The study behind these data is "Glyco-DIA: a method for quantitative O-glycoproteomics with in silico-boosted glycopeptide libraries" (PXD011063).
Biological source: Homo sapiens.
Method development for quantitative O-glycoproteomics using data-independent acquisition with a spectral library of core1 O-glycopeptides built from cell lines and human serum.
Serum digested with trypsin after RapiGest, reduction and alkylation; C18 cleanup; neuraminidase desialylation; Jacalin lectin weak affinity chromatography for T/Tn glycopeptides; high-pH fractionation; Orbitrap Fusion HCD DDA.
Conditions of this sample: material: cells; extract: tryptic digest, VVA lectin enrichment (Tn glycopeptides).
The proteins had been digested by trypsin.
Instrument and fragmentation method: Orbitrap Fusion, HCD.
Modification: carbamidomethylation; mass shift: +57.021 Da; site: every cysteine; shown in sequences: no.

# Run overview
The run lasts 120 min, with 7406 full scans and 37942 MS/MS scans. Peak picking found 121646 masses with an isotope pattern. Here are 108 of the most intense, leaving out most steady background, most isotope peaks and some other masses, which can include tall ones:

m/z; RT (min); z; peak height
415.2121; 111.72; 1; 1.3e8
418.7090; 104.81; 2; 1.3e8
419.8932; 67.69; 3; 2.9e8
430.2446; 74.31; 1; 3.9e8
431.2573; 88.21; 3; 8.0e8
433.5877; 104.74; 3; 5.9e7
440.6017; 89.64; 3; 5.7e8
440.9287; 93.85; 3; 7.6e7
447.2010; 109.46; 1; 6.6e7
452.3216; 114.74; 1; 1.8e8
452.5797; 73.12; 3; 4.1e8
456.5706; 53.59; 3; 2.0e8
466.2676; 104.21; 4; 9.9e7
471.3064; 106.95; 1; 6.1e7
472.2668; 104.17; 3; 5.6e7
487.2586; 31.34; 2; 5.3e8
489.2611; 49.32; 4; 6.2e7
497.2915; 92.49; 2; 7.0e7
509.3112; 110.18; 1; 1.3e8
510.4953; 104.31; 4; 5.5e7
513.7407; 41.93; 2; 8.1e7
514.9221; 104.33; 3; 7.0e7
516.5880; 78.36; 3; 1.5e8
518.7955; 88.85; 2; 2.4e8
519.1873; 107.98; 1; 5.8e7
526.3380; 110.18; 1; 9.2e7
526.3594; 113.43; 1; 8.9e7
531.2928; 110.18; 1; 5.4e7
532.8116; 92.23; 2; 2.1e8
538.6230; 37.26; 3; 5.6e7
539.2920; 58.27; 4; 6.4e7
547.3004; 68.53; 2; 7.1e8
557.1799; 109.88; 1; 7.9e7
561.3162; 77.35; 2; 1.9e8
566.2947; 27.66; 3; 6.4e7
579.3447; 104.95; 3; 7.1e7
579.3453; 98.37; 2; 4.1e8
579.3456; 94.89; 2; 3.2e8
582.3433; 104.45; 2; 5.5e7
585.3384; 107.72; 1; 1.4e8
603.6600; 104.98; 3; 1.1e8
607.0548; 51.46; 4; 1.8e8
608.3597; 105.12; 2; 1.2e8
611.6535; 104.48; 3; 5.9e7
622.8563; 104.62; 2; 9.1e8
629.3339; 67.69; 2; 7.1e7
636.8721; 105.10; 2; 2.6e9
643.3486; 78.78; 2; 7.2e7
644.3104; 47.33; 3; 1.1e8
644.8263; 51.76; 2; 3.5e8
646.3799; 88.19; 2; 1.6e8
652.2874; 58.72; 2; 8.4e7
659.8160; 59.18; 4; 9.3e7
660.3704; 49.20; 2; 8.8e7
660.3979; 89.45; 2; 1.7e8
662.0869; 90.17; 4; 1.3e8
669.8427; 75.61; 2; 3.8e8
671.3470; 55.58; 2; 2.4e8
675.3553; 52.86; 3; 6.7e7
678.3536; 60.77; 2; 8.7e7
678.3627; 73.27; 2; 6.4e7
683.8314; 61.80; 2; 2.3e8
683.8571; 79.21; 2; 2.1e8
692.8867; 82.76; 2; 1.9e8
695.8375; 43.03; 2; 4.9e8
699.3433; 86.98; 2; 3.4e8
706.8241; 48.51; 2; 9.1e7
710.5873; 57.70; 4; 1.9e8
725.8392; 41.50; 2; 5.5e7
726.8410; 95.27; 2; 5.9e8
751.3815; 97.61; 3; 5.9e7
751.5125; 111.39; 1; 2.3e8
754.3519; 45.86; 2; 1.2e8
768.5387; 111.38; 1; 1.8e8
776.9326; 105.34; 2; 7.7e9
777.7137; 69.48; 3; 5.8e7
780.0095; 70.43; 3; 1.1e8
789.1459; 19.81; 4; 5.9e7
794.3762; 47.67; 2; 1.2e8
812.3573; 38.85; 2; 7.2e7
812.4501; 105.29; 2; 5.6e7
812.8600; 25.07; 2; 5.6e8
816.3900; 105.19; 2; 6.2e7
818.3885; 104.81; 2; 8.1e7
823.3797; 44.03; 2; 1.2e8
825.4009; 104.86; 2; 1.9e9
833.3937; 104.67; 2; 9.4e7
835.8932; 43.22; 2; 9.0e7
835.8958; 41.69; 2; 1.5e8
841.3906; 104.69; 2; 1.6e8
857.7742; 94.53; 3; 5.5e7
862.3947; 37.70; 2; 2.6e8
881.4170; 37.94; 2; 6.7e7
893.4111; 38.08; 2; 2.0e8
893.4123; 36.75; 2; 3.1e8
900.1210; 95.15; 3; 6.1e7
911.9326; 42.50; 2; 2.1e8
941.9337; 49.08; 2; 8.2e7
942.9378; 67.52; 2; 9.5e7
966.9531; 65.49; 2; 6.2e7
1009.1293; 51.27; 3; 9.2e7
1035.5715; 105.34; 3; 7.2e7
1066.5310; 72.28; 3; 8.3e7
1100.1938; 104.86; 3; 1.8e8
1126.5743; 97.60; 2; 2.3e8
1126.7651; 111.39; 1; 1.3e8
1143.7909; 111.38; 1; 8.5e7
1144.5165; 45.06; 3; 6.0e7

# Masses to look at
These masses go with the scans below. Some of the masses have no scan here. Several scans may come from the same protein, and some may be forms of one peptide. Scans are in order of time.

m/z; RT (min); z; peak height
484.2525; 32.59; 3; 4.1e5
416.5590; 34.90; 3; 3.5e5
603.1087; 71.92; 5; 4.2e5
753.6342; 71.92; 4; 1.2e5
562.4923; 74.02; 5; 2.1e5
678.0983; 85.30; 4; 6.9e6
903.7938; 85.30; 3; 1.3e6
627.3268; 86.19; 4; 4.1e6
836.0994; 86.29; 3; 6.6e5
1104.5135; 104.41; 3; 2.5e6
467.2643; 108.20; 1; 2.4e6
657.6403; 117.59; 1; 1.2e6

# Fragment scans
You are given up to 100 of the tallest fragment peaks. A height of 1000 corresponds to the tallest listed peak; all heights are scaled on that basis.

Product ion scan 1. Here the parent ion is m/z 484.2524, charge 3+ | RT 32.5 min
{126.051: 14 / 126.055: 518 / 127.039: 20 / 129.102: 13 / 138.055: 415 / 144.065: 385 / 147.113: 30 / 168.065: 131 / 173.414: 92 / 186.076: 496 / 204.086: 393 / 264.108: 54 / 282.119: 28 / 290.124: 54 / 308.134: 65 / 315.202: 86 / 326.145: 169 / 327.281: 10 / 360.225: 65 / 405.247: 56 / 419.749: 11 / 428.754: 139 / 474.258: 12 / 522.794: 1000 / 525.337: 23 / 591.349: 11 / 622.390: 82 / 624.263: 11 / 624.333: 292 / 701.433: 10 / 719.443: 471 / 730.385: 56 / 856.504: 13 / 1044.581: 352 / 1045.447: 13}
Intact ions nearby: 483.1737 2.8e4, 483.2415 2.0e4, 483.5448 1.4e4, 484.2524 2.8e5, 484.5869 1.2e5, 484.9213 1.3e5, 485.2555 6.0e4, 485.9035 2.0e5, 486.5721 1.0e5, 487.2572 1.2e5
Matches:
#1 STHPPPLPAK, carrying O-linked sugar of composition HexNAc2 (+406.159 Da) at an undetermined site (0.90)
Source protein: Latent-transforming growth factor beta-binding protein 1 (LTBP1, Q14766)
Peaks accounted for: 129.102: y1-H2O, 138.055: HexNAc fragment, 144.065: HexNAc fragment, 147.113: y1, 168.065: HexNAc-2H2O, 186.076: HexNAc-H2O, 204.086: HexNAc, 308.134: b3-H2O, 315.202: y3, 326.145: b3, 360.225: y7++, 405.247: internal-PPPL, 428.754: y8++, 522.794: Y0++, 525.337: y5, 622.390: y6, 624.333: Y1++, 719.443: y7, 730.385: b7, 856.504: y8, 1044.581: Y0

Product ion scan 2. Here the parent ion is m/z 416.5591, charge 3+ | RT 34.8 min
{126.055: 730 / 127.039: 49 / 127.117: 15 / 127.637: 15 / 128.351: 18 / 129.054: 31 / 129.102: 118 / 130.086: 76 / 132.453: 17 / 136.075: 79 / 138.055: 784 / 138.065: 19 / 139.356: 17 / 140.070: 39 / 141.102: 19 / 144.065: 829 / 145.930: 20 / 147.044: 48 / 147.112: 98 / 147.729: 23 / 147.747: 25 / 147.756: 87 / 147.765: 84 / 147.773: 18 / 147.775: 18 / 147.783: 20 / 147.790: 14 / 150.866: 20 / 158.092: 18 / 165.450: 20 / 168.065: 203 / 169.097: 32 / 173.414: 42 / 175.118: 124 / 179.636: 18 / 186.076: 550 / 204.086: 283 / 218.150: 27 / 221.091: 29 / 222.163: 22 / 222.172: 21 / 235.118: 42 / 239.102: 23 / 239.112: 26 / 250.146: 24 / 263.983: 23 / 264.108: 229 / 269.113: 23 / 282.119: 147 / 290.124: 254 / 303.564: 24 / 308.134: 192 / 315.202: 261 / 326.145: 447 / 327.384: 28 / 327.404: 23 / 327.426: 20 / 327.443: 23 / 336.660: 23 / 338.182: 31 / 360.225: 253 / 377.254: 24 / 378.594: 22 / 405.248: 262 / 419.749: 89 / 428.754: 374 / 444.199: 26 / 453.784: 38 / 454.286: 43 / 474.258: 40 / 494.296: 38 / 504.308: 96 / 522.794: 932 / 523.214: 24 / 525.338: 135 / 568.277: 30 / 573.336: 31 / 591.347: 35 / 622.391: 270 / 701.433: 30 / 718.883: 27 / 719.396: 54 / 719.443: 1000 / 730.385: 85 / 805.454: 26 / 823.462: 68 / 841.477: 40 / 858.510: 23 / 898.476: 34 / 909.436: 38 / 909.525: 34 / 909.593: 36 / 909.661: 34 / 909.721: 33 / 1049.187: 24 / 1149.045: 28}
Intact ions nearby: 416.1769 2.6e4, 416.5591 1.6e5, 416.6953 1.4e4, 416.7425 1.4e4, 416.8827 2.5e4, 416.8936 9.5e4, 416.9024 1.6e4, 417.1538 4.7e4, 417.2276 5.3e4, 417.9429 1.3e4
Matches:
#1 STHPPPLPAK and O-linked sugar of composition HexNAc1 (+203.079 Da), position not fixed by the fragments (0.90)
Source protein: Latent-transforming growth factor beta-binding protein 1 (LTBP1, Q14766)
Peaks accounted for: 129.102: y1-H2O, 130.086: y1-NH3, 138.055: HexNAc fragment, 141.102: internal-PA-CO, 144.065: HexNAc fragment, 147.112: y1, 168.065: HexNAc-2H2O, 169.097: internal-PA, 186.076: HexNAc-H2O, 204.086: HexNAc, 218.150: y2, 235.118: internal-HP, 239.112: internal-TH, 308.134: b3-H2O, 315.202: y3, 326.145: b3, 360.225: y7++, 405.248: internal-PPPL, 428.754: y8++, 522.794: Y0++, 525.338: y5, 573.336: internal-PPPLPA, 622.391: y6, 719.443: y7, 730.385: b7, 898.476: b9

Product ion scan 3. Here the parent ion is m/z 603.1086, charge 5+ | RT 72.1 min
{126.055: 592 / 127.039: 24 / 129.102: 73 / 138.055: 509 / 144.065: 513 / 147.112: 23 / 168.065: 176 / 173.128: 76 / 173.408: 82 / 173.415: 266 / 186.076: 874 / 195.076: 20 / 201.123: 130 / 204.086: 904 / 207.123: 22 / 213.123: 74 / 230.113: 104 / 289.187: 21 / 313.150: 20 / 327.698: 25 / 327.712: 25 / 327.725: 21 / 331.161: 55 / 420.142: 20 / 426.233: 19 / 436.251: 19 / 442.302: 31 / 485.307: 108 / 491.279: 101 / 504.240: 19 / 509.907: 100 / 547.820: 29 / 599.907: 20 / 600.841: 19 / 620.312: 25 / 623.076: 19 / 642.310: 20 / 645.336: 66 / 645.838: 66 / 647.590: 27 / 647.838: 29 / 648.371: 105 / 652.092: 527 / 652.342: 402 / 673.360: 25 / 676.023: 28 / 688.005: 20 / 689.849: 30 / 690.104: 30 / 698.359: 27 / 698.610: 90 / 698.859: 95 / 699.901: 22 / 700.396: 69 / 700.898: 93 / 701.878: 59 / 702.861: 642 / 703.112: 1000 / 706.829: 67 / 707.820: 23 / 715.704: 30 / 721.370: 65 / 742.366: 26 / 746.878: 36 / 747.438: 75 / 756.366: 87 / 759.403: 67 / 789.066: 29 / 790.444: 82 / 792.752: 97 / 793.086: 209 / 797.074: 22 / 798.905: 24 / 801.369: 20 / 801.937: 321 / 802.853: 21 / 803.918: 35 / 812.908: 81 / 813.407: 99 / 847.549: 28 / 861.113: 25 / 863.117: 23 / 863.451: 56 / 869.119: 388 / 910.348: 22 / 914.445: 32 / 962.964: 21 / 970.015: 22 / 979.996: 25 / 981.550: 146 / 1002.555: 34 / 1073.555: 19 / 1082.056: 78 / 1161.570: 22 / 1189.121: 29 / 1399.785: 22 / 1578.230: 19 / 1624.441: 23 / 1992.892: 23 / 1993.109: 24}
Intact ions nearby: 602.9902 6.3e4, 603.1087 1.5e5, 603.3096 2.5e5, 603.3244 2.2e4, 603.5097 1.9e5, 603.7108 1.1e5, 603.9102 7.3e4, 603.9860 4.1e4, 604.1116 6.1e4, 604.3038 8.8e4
Matches:
#1 TQTIHSTYSHQQVIPHVYPVAAK plus O-linked sugar of composition HexNAc2 (+406.159 Da), site not determined (0.90)
Source protein: Latent-transforming growth factor beta-binding protein 1 (LTBP1, Q14766)
Peaks accounted for: 129.102: y1-H2O, 138.055: HexNAc fragment, 144.065: HexNAc fragment, 147.112: y1, 168.065: HexNAc-2H2O, 186.076: HexNAc-H2O, 201.123: y2-NH3, 204.086: HexNAc, 230.113: b2, 289.187: y3, 313.150: b3-H2O, 331.161: b3, 426.233: b4-H2O, 485.307: y5, 491.279: y9++, 547.820: y10++, 620.312: b16+++, 648.371: y6, 652.092: Y0++++, 652.342: Y0++++ iso1, 702.861: Y1++++, 703.112: Y1++++ iso1, 706.829: b12++, 721.370: y19+++, 747.438: y7, 756.366: b13++, 792.752: y21+++, 793.086: y21+++ iso1, 812.908: b14++, 813.407: b14++ iso1, 869.119: Y0+++, 981.550: y9

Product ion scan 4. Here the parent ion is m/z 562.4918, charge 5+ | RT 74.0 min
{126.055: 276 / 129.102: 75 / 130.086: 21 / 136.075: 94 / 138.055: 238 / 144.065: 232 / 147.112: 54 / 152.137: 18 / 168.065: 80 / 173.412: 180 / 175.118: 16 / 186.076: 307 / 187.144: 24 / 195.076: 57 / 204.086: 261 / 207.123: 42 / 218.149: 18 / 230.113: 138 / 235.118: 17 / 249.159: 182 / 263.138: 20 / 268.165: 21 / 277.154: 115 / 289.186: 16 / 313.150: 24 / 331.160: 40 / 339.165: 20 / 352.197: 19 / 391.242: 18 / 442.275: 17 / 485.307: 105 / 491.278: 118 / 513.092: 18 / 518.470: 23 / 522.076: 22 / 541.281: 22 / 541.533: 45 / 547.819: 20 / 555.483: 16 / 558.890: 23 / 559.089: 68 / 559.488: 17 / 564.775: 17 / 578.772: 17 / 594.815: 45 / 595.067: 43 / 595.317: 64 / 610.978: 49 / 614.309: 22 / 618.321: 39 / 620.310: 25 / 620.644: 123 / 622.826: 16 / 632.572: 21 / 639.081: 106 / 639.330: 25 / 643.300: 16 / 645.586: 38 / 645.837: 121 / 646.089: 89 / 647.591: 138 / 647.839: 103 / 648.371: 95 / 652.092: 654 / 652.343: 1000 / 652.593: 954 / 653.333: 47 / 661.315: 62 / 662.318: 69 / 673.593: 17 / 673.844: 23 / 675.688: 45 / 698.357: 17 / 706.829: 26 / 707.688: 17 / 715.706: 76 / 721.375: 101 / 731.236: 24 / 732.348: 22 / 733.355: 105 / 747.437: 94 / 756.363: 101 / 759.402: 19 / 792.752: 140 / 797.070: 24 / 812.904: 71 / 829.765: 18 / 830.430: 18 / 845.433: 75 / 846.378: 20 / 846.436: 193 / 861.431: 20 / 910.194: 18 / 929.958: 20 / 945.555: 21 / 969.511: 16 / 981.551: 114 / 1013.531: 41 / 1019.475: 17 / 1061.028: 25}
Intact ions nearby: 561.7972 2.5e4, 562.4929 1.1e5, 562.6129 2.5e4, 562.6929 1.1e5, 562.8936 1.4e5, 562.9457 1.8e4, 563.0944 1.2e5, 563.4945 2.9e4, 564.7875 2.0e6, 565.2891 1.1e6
Matches:
#1 TQTIHSTYSHQQVIPHVYPVAAK plus O-linked sugar of composition HexNAc1 (+203.079 Da), site not determined (0.90)
Source protein: Latent-transforming growth factor beta-binding protein 1 (LTBP1, Q14766)
Peaks accounted for: 129.102: y1-H2O, 130.086: y1-NH3, 136.075: imm Y, 138.055: HexNAc fragment, 144.065: HexNAc fragment, 147.112: y1, 168.065: HexNAc-2H2O, 186.076: HexNAc-H2O, 204.086: HexNAc, 218.149: y2, 230.113: b2, 268.165: internal-PVA, 289.186: y3, 313.150: b3-H2O, 331.160: b3, 352.197: internal-TIH, 485.307: y5, 491.278: y9++, 547.819: y10++, 578.772: b10++, 620.310: b16+++, 648.371: y6, 652.092: Y0++++, 652.343: Y0++++ iso1, 652.593: Y0++++ iso2, 653.333: b17+++, 675.688: y18+++, 706.829: b12++, 707.688: b18+++, 721.375: y19+++, 747.437: y7, 756.363: b13++, 792.752: y21+++, 812.904: b14++, 861.431: b15++, 929.958: b16++, 969.511: y17++, 981.551: y9, 1019.475: b9, 1061.028: b18++

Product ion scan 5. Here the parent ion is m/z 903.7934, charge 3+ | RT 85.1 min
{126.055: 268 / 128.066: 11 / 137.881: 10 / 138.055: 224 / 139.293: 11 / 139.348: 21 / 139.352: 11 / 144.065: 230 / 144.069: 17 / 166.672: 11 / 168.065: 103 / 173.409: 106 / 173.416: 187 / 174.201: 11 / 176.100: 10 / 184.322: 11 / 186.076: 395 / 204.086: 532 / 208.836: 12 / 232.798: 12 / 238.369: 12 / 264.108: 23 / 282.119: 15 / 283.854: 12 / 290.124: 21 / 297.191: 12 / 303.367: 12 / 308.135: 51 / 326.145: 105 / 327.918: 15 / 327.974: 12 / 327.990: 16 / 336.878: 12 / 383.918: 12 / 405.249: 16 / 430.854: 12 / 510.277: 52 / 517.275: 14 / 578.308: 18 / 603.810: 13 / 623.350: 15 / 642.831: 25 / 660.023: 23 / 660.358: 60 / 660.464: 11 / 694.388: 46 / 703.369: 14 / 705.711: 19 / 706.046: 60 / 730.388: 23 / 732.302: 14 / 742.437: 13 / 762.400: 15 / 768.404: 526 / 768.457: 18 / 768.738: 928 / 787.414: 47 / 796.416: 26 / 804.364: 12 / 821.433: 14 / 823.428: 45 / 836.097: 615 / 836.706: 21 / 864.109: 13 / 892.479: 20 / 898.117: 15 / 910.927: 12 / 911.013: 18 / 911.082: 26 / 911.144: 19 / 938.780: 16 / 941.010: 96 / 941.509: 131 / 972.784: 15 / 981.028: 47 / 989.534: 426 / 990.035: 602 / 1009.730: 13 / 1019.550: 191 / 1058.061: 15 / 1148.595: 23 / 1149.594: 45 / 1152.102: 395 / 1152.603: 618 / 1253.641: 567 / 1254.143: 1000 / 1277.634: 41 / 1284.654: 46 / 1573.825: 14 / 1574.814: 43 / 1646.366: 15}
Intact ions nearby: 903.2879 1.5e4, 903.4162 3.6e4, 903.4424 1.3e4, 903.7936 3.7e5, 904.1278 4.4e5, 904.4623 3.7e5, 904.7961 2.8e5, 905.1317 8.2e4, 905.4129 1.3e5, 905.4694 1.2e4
Matches:
#1 STHPPPLPAKEEPVEALTFSR, carrying O-linked sugar of composition HexNAc2 (+406.159 Da) at an undetermined site (0.90)
Source protein: Latent-transforming growth factor beta-binding protein 1 (LTBP1, Q14766)
Peaks accounted for: 138.055: HexNAc fragment, 144.065: HexNAc fragment, 168.065: HexNAc-2H2O, 186.076: HexNAc-H2O, 204.086: HexNAc, 297.191: internal-PAK, 308.135: b3-H2O, 326.145: b3, 405.249: internal-PPPL, 578.308: b11++, 623.350: y5, 642.831: b12++, 660.023: y18+++, 694.388: y6, 703.369: y12++, 705.711: y19+++, 730.388: b7, 768.404: Y0+++, 768.738: Y0+++ iso1, 787.414: y14++, 796.416: b15-H2O++, 823.428: y7, 836.097: Y1+++, 892.479: y16++, 941.010: y17++, 941.509: y17++ iso1, 981.028: y18-NH3++, 989.534: y18++, 990.035: y18++ iso1, 1019.550: y9, 1058.061: y19++, 1148.595: y10, 1152.102: Y0++, 1152.603: Y0++ iso1, 1253.641: Y1++, 1254.143: Y1++ iso1, 1277.634: y11, 1284.654: b12, 1573.825: y14

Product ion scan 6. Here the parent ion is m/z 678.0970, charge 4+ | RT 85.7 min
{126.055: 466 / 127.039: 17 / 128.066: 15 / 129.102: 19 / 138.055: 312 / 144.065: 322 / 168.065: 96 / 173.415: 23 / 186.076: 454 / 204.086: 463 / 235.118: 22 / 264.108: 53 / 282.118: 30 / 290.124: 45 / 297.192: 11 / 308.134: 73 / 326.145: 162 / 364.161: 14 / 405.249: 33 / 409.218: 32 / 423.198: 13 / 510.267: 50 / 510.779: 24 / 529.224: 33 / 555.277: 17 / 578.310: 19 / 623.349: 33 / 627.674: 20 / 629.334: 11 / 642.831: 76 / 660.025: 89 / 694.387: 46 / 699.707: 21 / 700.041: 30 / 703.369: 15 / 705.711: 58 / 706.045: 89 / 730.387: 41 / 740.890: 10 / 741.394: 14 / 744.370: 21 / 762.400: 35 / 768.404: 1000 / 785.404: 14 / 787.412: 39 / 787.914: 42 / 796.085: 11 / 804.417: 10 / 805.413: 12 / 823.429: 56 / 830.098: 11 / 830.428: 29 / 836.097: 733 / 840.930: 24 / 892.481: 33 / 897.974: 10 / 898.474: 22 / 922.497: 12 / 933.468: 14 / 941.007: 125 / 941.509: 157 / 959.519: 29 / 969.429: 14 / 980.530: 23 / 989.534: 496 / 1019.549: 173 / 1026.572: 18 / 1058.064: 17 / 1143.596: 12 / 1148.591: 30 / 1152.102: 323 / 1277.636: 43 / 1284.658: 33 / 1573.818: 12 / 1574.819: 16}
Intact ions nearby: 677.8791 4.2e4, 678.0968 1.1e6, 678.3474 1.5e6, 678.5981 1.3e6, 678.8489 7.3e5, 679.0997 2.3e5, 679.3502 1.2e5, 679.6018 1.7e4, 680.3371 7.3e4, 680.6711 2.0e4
Matches:
#1 STHPPPLPAKEEPVEALTFSR with O-linked sugar of composition HexNAc2 (+406.159 Da) (unlocalised) (0.90)
Source protein: Latent-transforming growth factor beta-binding protein 1 (LTBP1, Q14766)
Peaks accounted for: 138.055: HexNAc fragment, 144.065: HexNAc fragment, 168.065: HexNAc-2H2O, 186.076: HexNAc-H2O, 204.086: HexNAc, 235.118: internal-HP, 297.192: internal-PAK, 308.134: b3-H2O, 326.145: b3, 405.249: internal-PPPL, 409.218: y3, 423.198: b4, 510.267: y4, 555.277: internal-PAKEE, 578.310: b11++, 623.349: y5, 627.674: y17+++, 642.831: b12++, 660.025: y18+++, 694.387: y6, 703.369: y12++, 705.711: y19+++, 706.045: y19+++ iso1, 730.387: b7, 740.890: b14++, 741.394: b14++ iso1, 768.404: Y0+++, 787.412: y14++, 787.914: y14++ iso1, 805.413: b15++, 823.429: y7, 836.097: Y1+++, 840.930: b16++, 892.481: y16++, 898.474: b9, 922.497: y8, 941.007: y17++, 941.509: y17++ iso1, 980.530: y18-H2O++, 989.534: y18++, 1019.549: y9, 1026.572: b10, 1058.064: y19++, 1148.591: y10, 1152.102: Y0++, 1277.636: y11, 1284.658: b12, 1573.818: y14, 1574.819: y14 iso1

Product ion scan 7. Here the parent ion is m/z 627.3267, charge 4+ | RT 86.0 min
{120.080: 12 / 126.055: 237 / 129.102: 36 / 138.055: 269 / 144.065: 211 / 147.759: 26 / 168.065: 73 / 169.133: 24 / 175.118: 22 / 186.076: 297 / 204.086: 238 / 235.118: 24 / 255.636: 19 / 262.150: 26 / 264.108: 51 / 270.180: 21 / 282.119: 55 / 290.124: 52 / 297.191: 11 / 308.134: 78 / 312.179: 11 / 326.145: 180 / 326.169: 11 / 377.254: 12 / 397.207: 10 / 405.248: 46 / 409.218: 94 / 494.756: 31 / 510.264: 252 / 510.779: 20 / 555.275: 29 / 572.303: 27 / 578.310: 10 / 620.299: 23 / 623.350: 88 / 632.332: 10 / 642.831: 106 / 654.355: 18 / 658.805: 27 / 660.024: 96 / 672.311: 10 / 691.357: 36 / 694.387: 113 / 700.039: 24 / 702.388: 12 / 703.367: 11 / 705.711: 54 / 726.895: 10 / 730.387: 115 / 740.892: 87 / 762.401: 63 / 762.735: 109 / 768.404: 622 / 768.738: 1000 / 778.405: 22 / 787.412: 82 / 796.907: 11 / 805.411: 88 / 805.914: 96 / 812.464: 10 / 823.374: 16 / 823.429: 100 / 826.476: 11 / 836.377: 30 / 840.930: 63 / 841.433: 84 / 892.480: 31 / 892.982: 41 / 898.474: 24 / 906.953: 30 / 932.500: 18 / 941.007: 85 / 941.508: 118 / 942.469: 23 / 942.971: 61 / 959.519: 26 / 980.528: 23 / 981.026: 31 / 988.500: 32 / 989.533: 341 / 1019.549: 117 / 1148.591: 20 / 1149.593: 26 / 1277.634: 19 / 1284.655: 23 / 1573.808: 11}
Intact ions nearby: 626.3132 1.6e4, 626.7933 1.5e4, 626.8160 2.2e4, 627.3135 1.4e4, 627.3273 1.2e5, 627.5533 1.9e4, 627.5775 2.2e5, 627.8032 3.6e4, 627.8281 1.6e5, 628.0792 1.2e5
Matches:
#1 STHPPPLPAKEEPVEALTFSR and O-linked sugar of composition HexNAc1 (+203.079 Da), position not fixed by the fragments (0.90)
Source protein: Latent-transforming growth factor beta-binding protein 1 (LTBP1, Q14766)
Peaks accounted for: 120.080: imm F, 138.055: HexNAc fragment, 144.065: HexNAc fragment, 168.065: HexNAc-2H2O, 175.118: y1, 186.076: HexNAc-H2O, 204.086: HexNAc, 235.118: internal-HP, 255.636: y4++, 262.150: y2, 297.191: internal-PAK, 308.134: b3-H2O, 312.179: y5++, 326.145: b3, 326.169: internal-EPV, 397.207: internal-PVEA, 405.248: internal-PPPL, 409.218: y3, 510.264: y4, 555.275: internal-PAKEE, 578.310: b11++, 623.350: y5, 632.332: b18+++, 642.831: b12++, 660.024: y18+++, 691.357: b13++, 694.387: y6, 702.388: a7, 703.367: y12++, 705.711: y19+++, 730.387: b7, 740.892: b14++, 768.404: Y0+++, 768.738: Y0+++ iso1, 778.405: y14-H2O++, 787.412: y14++, 805.411: b15++, 805.914: b15++ iso1, 823.429: y7, 840.930: b16++, 841.433: b16++ iso1, 892.480: y16++, 892.982: y16++ iso1, 898.474: b9, 932.500: y17-NH3++, 941.007: y17++, 941.508: y17++ iso1, 980.528: y18-H2O++, 981.026: y18-NH3++, 989.533: y18++, 1019.549: y9, 1148.591: y10, 1149.593: y10 iso1, 1277.634: y11, 1284.655: b12, 1573.808: y14

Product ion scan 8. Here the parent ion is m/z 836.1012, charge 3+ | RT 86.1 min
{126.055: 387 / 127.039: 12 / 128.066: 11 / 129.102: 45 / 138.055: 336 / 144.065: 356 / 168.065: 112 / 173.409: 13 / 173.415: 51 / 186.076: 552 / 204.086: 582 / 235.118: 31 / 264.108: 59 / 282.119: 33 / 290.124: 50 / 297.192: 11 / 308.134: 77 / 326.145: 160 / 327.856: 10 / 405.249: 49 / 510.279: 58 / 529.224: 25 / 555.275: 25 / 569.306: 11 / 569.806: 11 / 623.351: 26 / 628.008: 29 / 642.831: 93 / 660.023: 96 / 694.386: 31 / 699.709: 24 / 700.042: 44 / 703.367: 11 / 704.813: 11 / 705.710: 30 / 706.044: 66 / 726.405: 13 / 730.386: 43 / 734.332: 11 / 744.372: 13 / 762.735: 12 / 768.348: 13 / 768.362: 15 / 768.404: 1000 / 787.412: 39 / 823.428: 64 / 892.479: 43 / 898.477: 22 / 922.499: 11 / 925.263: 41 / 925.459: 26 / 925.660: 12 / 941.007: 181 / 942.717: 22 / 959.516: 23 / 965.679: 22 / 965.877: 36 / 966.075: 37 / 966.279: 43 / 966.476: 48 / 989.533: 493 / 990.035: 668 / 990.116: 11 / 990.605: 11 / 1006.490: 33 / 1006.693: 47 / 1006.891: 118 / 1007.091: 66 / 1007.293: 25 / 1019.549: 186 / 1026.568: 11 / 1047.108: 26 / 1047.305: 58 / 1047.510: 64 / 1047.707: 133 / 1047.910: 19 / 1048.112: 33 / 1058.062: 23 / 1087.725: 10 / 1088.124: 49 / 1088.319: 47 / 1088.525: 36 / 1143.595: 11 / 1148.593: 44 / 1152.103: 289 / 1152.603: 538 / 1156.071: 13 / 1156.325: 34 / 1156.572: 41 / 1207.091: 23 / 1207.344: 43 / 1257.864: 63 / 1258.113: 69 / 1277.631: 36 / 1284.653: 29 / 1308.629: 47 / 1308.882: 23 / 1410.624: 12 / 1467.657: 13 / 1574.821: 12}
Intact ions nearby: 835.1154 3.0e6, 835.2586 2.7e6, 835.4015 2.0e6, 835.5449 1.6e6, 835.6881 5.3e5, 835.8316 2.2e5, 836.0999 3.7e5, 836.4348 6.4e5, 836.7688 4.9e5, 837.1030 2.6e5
Matches:
#1 STHPPPLPAKEEPVEALTFSR plus O-linked sugar of composition HexNAc1 (+203.079 Da), site not determined (0.90)
Source protein: Latent-transforming growth factor beta-binding protein 1 (LTBP1, Q14766)
Peaks accounted for: 138.055: HexNAc fragment, 144.065: HexNAc fragment, 168.065: HexNAc-2H2O, 186.076: HexNAc-H2O, 204.086: HexNAc, 235.118: internal-HP, 297.192: internal-PAK, 308.134: b3-H2O, 326.145: b3, 405.249: internal-PPPL, 510.279: y9++, 555.275: internal-PAKEE, 569.306: b11-H2O++, 569.806: b11-H2O++ iso1, 623.351: y5, 642.831: b12++, 660.023: y18+++, 694.386: y6, 703.367: y12++, 705.710: y19+++, 706.044: y19+++ iso1, 730.386: b7, 768.404: Y0+++, 787.412: y14++, 823.428: y7, 892.479: y16++, 898.477: b9, 922.499: y8, 941.007: y17++, 989.533: y18++, 990.035: y18++ iso1, 1019.549: y9, 1026.568: b10, 1058.062: y19++, 1148.593: y10, 1152.103: Y0++, 1152.603: Y0++ iso1, 1277.631: y11, 1284.653: b12

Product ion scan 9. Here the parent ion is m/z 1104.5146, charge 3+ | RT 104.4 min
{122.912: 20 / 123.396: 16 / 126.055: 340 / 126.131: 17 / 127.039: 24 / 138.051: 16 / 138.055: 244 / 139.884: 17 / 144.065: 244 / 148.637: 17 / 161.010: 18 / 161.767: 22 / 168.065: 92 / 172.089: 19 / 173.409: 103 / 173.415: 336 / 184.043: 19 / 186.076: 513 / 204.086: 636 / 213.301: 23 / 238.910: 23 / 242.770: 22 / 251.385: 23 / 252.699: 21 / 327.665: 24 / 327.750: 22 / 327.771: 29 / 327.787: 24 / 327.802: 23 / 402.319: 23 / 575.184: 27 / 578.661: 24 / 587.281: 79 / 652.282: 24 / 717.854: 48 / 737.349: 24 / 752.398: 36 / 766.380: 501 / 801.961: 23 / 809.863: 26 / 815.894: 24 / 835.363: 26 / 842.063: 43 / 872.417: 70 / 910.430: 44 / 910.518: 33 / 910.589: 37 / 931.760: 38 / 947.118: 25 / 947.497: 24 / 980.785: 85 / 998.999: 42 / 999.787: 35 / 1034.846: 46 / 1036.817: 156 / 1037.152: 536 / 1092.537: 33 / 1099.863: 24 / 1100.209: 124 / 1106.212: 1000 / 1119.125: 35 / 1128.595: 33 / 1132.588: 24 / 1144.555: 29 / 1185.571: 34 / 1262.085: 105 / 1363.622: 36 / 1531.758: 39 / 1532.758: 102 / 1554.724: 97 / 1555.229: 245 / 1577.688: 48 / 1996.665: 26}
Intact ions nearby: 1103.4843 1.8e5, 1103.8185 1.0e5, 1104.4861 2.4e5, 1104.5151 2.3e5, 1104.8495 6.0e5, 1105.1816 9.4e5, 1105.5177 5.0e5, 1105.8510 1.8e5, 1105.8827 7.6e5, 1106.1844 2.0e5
Matches: no reliable match

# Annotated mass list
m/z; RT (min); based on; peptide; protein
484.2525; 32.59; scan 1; STHPPPLPAK and O-linked sugar of composition HexNAc2 (+406.159 Da), position not fixed by the fragments; LTBP1
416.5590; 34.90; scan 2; STHPPPLPAK + O-linked sugar of composition HexNAc1 (+203.079 Da) (site open); LTBP1
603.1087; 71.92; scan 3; TQTIHSTYSHQQVIPHVYPVAAK and O-linked sugar of composition HexNAc2 (+406.159 Da), position not fixed by the fragments; LTBP1
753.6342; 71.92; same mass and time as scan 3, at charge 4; TQTIHSTYSHQQVIPHVYPVAAK and O-linked sugar of composition HexNAc2 (+406.159 Da), position not fixed by the fragments; LTBP1
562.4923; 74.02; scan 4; TQTIHSTYSHQQVIPHVYPVAAK with O-linked sugar of composition HexNAc1 (+203.079 Da) (unlocalised); LTBP1
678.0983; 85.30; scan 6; STHPPPLPAKEEPVEALTFSR with O-linked sugar of composition HexNAc2 (+406.159 Da); the site is not settled; LTBP1
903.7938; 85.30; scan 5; STHPPPLPAKEEPVEALTFSR + O-linked sugar of composition HexNAc2 (+406.159 Da) (site open); LTBP1
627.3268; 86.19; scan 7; STHPPPLPAKEEPVEALTFSR with O-linked sugar of composition HexNAc1 (+203.079 Da) (unlocalised); LTBP1
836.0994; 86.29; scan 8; STHPPPLPAKEEPVEALTFSR with O-linked sugar of composition HexNAc1 (+203.079 Da) (unlocalised); LTBP1
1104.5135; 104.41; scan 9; unassigned; -
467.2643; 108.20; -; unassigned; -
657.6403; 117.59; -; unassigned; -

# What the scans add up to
- Scans 1, 2, 3, 4, 5, 6, 7 and 8: 3 peptides of Latent-transforming growth factor beta-binding protein 1 (LTBP1, Q14766). These scans cover residues 531-553 and 768-788 of its 1721 residues.